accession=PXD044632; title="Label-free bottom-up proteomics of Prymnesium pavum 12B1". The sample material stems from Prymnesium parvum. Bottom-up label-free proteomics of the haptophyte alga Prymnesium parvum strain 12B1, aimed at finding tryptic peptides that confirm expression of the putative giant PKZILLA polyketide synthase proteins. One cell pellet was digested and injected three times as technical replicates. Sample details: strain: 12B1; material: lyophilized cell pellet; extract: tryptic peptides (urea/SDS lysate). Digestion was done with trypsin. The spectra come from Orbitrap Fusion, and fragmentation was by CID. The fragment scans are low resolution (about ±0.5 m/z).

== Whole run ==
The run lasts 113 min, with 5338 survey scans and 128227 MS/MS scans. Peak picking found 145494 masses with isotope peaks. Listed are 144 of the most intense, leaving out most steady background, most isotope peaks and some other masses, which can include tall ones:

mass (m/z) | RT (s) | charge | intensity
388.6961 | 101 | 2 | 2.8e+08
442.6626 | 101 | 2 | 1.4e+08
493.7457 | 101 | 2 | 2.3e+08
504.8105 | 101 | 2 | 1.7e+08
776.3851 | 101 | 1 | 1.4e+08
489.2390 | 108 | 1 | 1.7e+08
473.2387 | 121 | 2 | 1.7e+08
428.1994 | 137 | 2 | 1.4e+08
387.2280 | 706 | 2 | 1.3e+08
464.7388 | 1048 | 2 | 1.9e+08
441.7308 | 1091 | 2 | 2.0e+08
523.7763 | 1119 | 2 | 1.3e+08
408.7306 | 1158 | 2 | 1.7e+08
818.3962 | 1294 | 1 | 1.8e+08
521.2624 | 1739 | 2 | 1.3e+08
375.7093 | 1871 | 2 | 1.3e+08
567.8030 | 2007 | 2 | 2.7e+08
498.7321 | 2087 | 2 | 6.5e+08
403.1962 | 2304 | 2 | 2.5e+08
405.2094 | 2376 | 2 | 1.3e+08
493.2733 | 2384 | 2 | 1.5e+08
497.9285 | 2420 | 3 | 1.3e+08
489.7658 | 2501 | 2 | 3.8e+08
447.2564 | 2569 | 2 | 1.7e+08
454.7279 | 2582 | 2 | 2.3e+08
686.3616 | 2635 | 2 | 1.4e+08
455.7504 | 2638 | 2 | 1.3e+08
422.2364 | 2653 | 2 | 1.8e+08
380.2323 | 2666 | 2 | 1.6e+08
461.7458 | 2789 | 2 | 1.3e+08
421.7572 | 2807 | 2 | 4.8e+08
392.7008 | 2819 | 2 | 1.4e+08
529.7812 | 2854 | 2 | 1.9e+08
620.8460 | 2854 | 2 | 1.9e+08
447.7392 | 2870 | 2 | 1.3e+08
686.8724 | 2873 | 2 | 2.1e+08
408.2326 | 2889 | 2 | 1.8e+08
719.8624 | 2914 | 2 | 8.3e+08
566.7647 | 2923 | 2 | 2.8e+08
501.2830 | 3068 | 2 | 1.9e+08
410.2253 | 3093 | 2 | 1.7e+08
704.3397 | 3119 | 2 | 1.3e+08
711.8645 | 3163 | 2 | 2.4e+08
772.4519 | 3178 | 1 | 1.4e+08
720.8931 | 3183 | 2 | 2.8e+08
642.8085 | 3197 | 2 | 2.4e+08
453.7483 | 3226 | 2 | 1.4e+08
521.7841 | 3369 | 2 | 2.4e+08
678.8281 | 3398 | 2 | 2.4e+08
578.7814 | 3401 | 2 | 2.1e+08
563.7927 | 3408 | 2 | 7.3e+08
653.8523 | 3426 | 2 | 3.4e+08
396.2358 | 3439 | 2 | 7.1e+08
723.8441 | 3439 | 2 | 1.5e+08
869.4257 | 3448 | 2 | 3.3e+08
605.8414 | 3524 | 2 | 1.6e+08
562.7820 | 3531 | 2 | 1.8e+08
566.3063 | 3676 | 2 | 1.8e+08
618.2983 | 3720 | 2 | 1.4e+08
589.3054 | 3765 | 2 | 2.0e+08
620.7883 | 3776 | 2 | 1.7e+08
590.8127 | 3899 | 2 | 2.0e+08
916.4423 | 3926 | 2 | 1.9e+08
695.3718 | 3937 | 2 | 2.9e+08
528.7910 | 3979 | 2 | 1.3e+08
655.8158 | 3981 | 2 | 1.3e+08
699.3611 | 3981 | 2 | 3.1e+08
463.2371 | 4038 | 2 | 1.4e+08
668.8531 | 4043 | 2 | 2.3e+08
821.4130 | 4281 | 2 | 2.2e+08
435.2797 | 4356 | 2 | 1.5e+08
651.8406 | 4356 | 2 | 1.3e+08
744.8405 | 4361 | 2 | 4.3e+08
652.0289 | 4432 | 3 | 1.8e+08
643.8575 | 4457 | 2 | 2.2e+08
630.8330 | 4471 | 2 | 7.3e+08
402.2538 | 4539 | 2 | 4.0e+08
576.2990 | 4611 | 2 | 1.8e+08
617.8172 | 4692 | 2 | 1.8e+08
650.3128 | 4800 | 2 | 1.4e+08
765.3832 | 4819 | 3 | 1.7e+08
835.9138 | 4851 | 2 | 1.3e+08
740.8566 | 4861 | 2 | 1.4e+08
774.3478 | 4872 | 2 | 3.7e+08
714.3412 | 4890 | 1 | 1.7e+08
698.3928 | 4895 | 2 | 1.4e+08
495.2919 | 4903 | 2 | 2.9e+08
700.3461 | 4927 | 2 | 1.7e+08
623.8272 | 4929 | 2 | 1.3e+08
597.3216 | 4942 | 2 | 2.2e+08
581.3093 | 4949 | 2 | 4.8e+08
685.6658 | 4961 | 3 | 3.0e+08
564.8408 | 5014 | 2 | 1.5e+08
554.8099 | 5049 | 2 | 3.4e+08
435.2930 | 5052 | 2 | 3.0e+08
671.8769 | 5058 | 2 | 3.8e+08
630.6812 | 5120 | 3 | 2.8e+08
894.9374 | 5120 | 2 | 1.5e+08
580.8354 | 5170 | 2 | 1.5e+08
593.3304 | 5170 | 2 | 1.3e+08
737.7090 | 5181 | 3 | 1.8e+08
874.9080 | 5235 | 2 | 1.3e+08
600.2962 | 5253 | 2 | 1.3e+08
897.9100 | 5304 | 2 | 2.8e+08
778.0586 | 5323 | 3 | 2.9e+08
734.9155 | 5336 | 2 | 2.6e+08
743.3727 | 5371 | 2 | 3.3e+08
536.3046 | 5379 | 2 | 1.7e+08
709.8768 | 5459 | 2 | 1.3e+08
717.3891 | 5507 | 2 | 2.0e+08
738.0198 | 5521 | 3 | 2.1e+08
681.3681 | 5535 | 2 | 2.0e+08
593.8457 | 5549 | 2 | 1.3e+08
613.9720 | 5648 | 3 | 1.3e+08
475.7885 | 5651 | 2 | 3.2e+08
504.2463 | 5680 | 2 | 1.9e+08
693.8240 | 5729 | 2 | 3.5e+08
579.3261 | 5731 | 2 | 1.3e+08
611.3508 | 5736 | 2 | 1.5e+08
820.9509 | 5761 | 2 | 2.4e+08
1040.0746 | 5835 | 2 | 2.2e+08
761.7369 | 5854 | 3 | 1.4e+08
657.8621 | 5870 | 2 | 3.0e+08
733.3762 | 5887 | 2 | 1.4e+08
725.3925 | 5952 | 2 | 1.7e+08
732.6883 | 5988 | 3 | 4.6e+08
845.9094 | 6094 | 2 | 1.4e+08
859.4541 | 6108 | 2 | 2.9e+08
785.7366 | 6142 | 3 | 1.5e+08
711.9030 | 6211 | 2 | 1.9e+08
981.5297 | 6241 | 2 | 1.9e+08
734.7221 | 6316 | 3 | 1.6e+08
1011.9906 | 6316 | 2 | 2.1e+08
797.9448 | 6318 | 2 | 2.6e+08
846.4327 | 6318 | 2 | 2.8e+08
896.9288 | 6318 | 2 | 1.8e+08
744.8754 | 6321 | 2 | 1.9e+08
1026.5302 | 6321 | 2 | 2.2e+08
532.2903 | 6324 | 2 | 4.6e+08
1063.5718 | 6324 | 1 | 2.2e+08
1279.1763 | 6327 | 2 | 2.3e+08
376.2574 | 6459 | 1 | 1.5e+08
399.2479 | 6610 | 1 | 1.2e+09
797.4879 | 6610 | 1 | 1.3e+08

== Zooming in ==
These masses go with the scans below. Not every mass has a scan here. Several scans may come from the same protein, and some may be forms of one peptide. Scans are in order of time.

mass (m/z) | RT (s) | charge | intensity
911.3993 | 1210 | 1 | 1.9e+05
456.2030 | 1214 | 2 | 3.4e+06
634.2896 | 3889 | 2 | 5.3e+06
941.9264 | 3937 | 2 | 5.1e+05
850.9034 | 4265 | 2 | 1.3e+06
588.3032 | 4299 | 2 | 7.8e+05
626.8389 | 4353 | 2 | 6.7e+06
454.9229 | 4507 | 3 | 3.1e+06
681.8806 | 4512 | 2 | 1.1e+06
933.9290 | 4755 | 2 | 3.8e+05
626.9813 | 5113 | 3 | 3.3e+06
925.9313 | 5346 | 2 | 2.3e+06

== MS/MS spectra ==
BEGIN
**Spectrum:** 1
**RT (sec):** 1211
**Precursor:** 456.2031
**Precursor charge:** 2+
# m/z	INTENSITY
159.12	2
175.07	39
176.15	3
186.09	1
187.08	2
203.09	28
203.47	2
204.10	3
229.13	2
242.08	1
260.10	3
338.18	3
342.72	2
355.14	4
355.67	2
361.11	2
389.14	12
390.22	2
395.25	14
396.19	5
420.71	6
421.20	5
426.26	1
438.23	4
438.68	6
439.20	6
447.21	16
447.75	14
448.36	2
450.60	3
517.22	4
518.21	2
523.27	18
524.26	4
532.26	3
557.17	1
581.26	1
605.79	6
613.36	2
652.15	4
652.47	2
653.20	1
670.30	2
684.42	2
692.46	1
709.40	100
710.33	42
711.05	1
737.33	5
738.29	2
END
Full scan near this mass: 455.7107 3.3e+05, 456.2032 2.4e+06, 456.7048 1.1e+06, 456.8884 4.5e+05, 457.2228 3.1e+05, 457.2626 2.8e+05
Sequence: AMGEQGYR - secure, 99%
Protein: Glucose-methanol-choline oxidoreductase N-terminal domain-containing protein (AB1Y20_016474, A0AB34IGA6)
Peak assignments:
y2 338.18
y3 395.25
y4 523.27
y6 709.40
y6²⁺ 355.14
y7²⁺ 420.71
b2 203.09
b3 260.10
b4 389.14
b5 517.22
b7 737.33
a4 361.11
a2 or y1 175.07
p-H2O²⁺ 447.21
b4 iso1 390.22
y3 iso1 396.19
y4 iso1 524.26
y6 iso1 710.33
b7 iso1 738.29

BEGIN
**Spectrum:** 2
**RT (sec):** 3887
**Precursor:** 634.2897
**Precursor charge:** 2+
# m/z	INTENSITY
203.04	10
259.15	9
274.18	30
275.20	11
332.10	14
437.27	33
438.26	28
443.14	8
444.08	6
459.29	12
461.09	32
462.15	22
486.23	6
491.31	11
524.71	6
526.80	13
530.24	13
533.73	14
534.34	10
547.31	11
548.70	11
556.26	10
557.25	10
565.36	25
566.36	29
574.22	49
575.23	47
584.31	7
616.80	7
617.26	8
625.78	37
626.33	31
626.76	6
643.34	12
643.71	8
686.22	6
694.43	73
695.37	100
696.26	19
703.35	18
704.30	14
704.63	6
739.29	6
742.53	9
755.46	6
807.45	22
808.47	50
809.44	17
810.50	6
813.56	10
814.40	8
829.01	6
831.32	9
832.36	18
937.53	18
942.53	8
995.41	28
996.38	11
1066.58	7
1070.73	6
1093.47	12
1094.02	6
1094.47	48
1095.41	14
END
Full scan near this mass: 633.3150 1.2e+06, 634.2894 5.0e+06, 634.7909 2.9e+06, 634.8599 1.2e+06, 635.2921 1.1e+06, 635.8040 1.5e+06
Sequence: SDEEIEQYVR - secure, 99%
Protein: Glucose-methanol-choline oxidoreductase N-terminal domain-containing protein (AB1Y20_016474, A0AB34IGA6)
Peak assignments:
y2 274.18
y3 437.27
y4 565.36
y5 694.43
y6 807.45
b2 203.04
b3 332.10
b4 461.09
b5 574.22
b6 703.35
b7 831.32
b9 1093.47
y4-H2O 547.31
b4-H2O 443.14
b5-H2O 556.26
p-H2O²⁺ 625.78

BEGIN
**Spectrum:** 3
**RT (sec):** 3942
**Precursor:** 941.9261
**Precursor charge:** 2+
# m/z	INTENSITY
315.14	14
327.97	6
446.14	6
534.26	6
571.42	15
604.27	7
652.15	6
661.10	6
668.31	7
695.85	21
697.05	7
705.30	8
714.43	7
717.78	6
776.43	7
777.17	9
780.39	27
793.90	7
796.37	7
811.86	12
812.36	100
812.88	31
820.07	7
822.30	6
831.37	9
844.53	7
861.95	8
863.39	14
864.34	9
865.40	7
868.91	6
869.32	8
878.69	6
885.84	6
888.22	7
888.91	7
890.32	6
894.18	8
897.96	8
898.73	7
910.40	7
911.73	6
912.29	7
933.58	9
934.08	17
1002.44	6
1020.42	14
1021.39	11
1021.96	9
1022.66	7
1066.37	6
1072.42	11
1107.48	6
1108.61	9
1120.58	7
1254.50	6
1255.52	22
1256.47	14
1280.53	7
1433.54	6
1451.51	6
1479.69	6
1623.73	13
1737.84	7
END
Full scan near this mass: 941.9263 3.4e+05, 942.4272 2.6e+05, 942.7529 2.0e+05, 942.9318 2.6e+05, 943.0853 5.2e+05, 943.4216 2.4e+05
Sequence: FLPEAAM(ox)SPDGM(ox)NTLEK - probable, 90%
Protein: Glucose-methanol-choline oxidoreductase N-terminal domain-containing protein (AB1Y20_016474, A0AB34IGA6)
Peak assignments:
y5 604.27
y9 1020.42
y10 1107.48
y11 1254.50
y15²⁺ 812.36
b7 776.43
b8 863.39
y9-H2O 1002.44
b8 iso1 864.34
y9 iso1 1021.39

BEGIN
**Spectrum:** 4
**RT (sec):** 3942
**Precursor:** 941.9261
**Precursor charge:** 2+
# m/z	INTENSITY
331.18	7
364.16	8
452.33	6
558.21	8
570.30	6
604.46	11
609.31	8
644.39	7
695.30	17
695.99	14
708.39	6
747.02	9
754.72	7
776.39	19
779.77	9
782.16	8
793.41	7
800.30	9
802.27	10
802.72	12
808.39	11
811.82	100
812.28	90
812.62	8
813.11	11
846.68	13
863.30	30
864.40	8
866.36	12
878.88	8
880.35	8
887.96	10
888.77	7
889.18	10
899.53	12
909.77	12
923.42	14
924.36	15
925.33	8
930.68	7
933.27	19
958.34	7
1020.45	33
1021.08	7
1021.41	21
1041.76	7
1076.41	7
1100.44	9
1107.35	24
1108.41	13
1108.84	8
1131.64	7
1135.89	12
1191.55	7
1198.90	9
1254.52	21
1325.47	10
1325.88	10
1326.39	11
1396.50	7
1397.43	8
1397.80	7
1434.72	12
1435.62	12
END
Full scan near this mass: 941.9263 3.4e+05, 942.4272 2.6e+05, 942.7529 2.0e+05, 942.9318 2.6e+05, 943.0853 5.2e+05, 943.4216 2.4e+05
The same precursor as scan 3 and at about the same time. Shared peaks include that scan's b7, b8, y5, y9, y10 and y11.
Sequence: FLPEAAM(ox)SPDGM(ox)NTLEK - secure, 99%
Protein: Glucose-methanol-choline oxidoreductase N-terminal domain-containing protein (AB1Y20_016474, A0AB34IGA6)
Peak assignments:
y5 604.46
y7 808.39
y8 923.42
y9 1020.45
y10 1107.35
y11 1254.52
y12 1325.47
y13 1396.50
y15²⁺ 811.82
b5 558.21
b7 776.39
b8 863.30
b8 iso1 864.40
y10 iso1 1108.41

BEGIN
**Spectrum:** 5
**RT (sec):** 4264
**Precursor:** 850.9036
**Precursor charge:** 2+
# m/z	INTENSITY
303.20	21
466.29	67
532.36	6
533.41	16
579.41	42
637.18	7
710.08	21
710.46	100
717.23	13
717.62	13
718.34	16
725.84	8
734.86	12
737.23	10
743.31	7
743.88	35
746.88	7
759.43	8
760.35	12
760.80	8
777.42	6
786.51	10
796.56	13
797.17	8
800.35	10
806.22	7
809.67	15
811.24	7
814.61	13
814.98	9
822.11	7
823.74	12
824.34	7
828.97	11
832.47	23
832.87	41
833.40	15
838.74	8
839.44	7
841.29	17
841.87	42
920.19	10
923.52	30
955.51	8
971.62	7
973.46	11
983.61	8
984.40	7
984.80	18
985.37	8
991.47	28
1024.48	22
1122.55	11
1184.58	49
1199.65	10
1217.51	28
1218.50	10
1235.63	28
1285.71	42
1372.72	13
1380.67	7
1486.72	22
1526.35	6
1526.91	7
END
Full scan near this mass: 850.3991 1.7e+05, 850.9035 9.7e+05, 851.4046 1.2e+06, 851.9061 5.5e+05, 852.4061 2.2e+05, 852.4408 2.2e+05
Sequence: TLGGSTC(cam)TNVMLYQR - secure, 99%
Protein: Glucose-methanol-choline oxidoreductase N-terminal domain-containing protein (AB1Y20_016474, A0AB34IGA6)
Peak assignments:
y2 303.20
y3 466.29
y4 579.41
y5 710.46
y6 809.67
y7 923.52
y8 1024.48
y9 1184.58
y10 1285.71
y11 1372.72
y13 1486.72
y13²⁺ 743.88
y14²⁺ 800.35
b10 991.47
b11 1122.55
b12 1235.63
b14 1526.91
y13-H2O²⁺ 734.86
b8-H2O 760.35
b10-H2O 973.46
b12-H2O 1217.51
b13-H2O 1380.67
p-H2O²⁺ 841.87
b12-H2O iso1 1218.50

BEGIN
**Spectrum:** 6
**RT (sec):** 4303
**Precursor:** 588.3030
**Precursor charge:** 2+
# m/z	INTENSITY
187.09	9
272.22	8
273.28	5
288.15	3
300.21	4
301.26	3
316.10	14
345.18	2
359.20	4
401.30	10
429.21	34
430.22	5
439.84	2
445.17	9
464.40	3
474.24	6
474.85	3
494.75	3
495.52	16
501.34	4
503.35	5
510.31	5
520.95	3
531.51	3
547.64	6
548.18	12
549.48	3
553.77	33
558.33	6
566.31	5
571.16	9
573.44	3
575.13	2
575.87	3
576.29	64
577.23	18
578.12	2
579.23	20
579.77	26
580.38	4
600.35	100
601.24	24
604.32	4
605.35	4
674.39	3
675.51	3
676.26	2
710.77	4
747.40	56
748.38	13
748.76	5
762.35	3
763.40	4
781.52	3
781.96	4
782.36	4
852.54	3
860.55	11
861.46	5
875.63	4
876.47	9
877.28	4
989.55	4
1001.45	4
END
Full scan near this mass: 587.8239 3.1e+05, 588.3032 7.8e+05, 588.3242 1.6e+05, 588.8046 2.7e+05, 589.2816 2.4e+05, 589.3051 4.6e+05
Sequence: GEEIFPGSAIR - secure, 99%
Protein: Glucose-methanol-choline oxidoreductase N-terminal domain-containing protein (AB1Y20_016474, A0AB34IGA6)
Peak assignments:
y3 359.20
y5 503.35
y6 600.35
y7 747.40
y8 860.55
y9 989.55
y9²⁺ 495.52
b2 187.09
b3 316.10
b4 429.21
b5 576.29
b10 1001.45
b5-H2O 558.33
a4 401.30
p-H2O²⁺ 579.23
b4 iso1 430.22
b5 iso1 577.23
y6 iso1 601.24
y7 iso1 748.38
y8 iso1 861.46

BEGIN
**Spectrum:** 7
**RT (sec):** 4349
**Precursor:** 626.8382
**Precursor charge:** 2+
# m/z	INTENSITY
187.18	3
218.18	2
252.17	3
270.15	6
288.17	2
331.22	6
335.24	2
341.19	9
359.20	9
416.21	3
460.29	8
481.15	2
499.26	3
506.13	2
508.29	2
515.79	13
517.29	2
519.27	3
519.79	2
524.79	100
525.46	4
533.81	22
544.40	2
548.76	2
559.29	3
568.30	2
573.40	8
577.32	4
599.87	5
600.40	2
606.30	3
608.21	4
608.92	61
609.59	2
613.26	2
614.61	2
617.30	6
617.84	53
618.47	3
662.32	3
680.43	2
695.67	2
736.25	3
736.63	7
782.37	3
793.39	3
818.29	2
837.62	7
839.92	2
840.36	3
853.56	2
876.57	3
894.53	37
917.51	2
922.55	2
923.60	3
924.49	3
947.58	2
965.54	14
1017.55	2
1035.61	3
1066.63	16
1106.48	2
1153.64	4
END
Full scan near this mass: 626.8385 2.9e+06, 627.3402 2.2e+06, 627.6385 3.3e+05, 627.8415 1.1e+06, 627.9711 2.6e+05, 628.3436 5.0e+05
Sequence: VSTAGTYLELAK - secure, 99%
Protein: Glucose-methanol-choline oxidoreductase N-terminal domain-containing protein (AB1Y20_016474, A0AB34IGA6)
Peak assignments:
y2 218.18
y4 460.29
y5 573.40
y7 837.62
y8 894.53
y9 965.54
y10 1066.63
y10²⁺ 533.81
y11 1153.64
y11²⁺ 577.32
b2 187.18
b3 288.17
b4 359.20
b5 416.21
b6 517.29
b7 680.43
b8 793.39
b9 922.55
b10 1035.61
y8-H2O 876.57
y9-H2O 947.58
y10-H2O²⁺ 524.79
b3-H2O 270.15
b4-H2O 341.19
b6-H2O 499.26
b7-H2O 662.32
b10-H2O 1017.55
p-H2O²⁺ 617.84

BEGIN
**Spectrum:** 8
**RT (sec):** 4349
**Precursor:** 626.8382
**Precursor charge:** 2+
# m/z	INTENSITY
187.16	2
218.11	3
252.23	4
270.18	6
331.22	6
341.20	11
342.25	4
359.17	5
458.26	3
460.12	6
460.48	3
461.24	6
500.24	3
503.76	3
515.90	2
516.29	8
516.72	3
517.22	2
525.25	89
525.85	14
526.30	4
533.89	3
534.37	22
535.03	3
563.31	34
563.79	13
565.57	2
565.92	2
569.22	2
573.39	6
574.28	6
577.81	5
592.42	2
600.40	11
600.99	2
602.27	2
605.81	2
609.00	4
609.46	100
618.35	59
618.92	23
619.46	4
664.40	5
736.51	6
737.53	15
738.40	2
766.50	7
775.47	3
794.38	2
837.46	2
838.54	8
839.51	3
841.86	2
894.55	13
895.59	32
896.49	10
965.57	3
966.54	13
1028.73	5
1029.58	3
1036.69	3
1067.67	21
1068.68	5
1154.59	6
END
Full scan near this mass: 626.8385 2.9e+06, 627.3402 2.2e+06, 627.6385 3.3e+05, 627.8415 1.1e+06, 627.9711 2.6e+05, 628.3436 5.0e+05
Same precursor as scan 7 and at about the same time. Shared peaks include scan 7's b2, b4, y2, y4, y5, y7, y8 and y9.
Sequence: VSTAGTYLELAK - secure, 99%
Protein: Glucose-methanol-choline oxidoreductase N-terminal domain-containing protein (AB1Y20_016474, A0AB34IGA6)
Peak assignments:
y2 218.11
y4 460.48
y5 573.39
y6 736.51
y7 837.46
y8 894.55
y9 965.57
b2 187.16
b4 359.17
b3-H2O 270.18
b4-H2O 341.20
b8-H2O 775.47

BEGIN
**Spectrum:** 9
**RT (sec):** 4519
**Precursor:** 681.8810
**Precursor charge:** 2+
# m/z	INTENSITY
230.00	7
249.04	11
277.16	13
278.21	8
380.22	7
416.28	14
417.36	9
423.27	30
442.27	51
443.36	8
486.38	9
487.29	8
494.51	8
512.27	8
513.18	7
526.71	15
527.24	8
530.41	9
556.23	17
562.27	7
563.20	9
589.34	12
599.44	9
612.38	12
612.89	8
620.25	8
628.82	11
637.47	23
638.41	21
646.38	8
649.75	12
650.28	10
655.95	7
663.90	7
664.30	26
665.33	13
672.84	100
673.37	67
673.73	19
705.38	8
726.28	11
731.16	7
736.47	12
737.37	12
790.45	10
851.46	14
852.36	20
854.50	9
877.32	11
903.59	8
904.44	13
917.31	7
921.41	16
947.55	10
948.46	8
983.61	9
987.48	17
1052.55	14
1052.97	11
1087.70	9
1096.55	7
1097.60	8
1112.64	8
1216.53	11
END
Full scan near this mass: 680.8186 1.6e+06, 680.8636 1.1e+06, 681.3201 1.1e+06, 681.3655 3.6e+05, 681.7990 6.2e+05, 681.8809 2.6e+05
Sequence: EHLEELGIPVVK - secure, 99%
Protein: Glucose-methanol-choline oxidoreductase N-terminal domain-containing protein (AB1Y20_016474, A0AB34IGA6)
Peak assignments:
y4 442.27
y6 612.38
y8 854.50
y9 983.61
y10 1096.55
b3 380.22
b8 921.41
b11 1216.53
b2-H2O 249.04
b5-H2O 620.25
b7-H2O 790.45
b8-H2O 903.59
p-H2O²⁺ 672.84
y4 iso1 443.36

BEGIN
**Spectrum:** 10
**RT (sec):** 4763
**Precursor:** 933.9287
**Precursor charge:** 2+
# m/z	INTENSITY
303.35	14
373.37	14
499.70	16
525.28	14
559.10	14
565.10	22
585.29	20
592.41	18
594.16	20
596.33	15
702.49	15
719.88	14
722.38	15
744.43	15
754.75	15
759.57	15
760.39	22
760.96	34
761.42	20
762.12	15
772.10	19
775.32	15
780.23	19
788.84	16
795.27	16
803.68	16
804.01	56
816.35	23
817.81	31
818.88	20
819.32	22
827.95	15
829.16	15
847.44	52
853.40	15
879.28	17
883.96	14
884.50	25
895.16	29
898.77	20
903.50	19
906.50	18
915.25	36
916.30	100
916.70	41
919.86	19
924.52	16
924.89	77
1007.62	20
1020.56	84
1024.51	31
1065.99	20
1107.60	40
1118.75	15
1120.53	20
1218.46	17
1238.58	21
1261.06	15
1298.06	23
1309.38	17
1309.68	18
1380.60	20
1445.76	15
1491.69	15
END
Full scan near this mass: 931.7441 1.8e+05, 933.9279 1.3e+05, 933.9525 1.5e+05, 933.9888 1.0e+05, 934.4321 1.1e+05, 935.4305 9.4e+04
Against scan 3, this peptide measures about 15.99 Da lighter. Shared peaks include that scan's y9 and y10. Moved by the same mass, divided by the ion's charge: that scan's b7 to 760.39, b8 to 847.44, y11 to 1238.58, y15²⁺ to 804.01.
Sequence: FLPEAAMSPDGM(ox)NTLEK - probable, 90%
Protein: Glucose-methanol-choline oxidoreductase N-terminal domain-containing protein (AB1Y20_016474, A0AB34IGA6)
Peak assignments:
y9 1020.56
y10 1107.60
y11 1238.58
y12 1309.68
y13 1380.60
y15²⁺ 804.01
b7 760.39
b8 847.44
y14-H2O 1491.69
p-H2O²⁺ 924.89

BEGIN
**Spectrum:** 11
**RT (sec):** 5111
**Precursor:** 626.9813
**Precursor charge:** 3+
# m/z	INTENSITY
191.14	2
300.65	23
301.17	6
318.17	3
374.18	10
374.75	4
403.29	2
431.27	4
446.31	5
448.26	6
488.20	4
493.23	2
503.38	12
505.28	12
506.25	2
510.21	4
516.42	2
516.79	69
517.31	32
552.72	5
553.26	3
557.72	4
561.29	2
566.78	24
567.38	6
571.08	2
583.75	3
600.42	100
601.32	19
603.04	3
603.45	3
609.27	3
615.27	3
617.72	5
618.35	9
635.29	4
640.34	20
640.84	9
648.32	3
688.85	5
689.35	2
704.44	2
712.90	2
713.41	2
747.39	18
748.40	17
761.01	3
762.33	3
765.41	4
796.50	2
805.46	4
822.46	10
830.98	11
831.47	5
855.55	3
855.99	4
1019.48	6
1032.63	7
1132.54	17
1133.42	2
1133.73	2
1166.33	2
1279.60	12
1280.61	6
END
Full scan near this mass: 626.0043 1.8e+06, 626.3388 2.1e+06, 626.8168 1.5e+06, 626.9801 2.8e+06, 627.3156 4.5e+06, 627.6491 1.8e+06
Relative to scan 6, this peptide measures about 703.33 Da heavier. The peaks in common include scan 6's y5, y6 and y7. Moved by the same mass: that scan's b3 to 1019.48 (b9 here), b4 to 1132.54 (b10 here), b5 to 1279.60 (b11 here).
Sequence: AFDDVRGEEIFPGSAIR - secure, 99%
Protein: Glucose-methanol-choline oxidoreductase N-terminal domain-containing protein (AB1Y20_016474, A0AB34IGA6)
Peak assignments:
y4 446.31
y5 503.38
y6 600.42
y6²⁺ 300.65
y7 747.39
y7²⁺ 374.18
y15²⁺ 830.98
b6 704.44
b9 1019.48
b10 1132.54
b10²⁺ 566.78
b11 1279.60
b11²⁺ 640.34
b12²⁺ 688.85
b14²⁺ 761.01
b15²⁺ 796.50
a2 191.14
y6 iso1 601.32
b10 iso1 1133.42
b11 iso1 1280.61

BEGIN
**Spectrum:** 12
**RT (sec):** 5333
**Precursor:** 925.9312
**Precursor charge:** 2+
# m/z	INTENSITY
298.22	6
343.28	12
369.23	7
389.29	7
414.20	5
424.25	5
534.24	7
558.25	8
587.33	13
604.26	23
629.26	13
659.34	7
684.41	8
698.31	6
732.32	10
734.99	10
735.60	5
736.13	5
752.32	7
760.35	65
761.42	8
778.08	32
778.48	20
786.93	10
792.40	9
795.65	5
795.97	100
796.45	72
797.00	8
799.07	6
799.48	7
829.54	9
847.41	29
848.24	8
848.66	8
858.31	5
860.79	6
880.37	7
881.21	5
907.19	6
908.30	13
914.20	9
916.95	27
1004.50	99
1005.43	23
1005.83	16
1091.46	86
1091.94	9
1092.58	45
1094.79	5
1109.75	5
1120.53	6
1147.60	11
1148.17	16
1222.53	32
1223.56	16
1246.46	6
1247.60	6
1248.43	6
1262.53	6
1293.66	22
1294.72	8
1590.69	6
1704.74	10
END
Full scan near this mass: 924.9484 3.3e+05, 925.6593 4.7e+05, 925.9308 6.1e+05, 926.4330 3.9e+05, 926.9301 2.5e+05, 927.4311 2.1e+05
Against scan 10, this peptide measures about 16.00 Da lighter. Recurring here: that scan's b7 and b8. Shifted by that mass, divided by the ion's charge: that scan's y9 to 1004.50, y10 to 1091.46, y11 to 1222.53, y12 to 1293.66, y15²⁺ to 795.97.
Sequence: FLPEAAMSPDGMNTLEK - secure, 99%
Protein: Glucose-methanol-choline oxidoreductase N-terminal domain-containing protein (AB1Y20_016474, A0AB34IGA6)
Peak assignments:
y3 389.29
y5 604.26
y7 792.40
y9 1004.50
y10 1091.46
y11 1222.53
y12 1293.66
y15 1590.69
y15²⁺ 795.97
b5 558.25
b6 629.26
b7 760.35
b8 847.41
b12 1247.60
b16 1704.74
y5-NH3 587.33
y15-H2O²⁺ 786.93
a7 732.32
p-H2O²⁺ 916.95
b7 iso1 761.42
b8 iso1 848.24
y9 iso1 1005.43
y11 iso1 1223.56
b12 iso1 1248.43
y12 iso1 1294.72

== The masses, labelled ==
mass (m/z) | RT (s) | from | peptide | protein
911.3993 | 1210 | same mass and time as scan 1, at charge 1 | AMGEQGYR | Glucose-methanol-choline oxidoreductase N-terminal domain-containing protein (A0AB34IGA6)
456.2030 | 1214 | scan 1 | AMGEQGYR | Glucose-methanol-choline oxidoreductase N-terminal domain-containing protein (A0AB34IGA6)
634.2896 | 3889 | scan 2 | SDEEIEQYVR | Glucose-methanol-choline oxidoreductase N-terminal domain-containing protein (A0AB34IGA6)
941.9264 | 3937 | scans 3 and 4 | FLPEAAM(ox)SPDGM(ox)NTLEK | Glucose-methanol-choline oxidoreductase N-terminal domain-containing protein (A0AB34IGA6)
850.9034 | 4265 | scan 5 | TLGGSTC(cam)TNVMLYQR | Glucose-methanol-choline oxidoreductase N-terminal domain-containing protein (A0AB34IGA6)
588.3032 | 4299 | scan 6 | GEEIFPGSAIR | Glucose-methanol-choline oxidoreductase N-terminal domain-containing protein (A0AB34IGA6)
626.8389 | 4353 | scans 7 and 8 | VSTAGTYLELAK | Glucose-methanol-choline oxidoreductase N-terminal domain-containing protein (A0AB34IGA6)
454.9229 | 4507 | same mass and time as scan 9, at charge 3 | EHLEELGIPVVK | Glucose-methanol-choline oxidoreductase N-terminal domain-containing protein (A0AB34IGA6)
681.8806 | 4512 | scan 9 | EHLEELGIPVVK | Glucose-methanol-choline oxidoreductase N-terminal domain-containing protein (A0AB34IGA6)
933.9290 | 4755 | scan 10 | FLPEAAMSPDGM(ox)NTLEK | Glucose-methanol-choline oxidoreductase N-terminal domain-containing protein (A0AB34IGA6)
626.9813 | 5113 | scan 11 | AFDDVRGEEIFPGSAIR | Glucose-methanol-choline oxidoreductase N-terminal domain-containing protein (A0AB34IGA6)
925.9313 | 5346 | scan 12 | FLPEAAMSPDGMNTLEK | Glucose-methanol-choline oxidoreductase N-terminal domain-containing protein (A0AB34IGA6)

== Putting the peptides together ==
- Scans 1, 2, 3, 4, 5, 6, 7, 8, 9, 10, 11 and 12: 8 peptides of Glucose-methanol-choline oxidoreductase N-terminal domain-containing protein (AB1Y20_016474, A0AB34IGA6). These scans cover residues 127-141, 205-212, 240-251, 322-333, 414-430 and 500-526 of its 621 residues.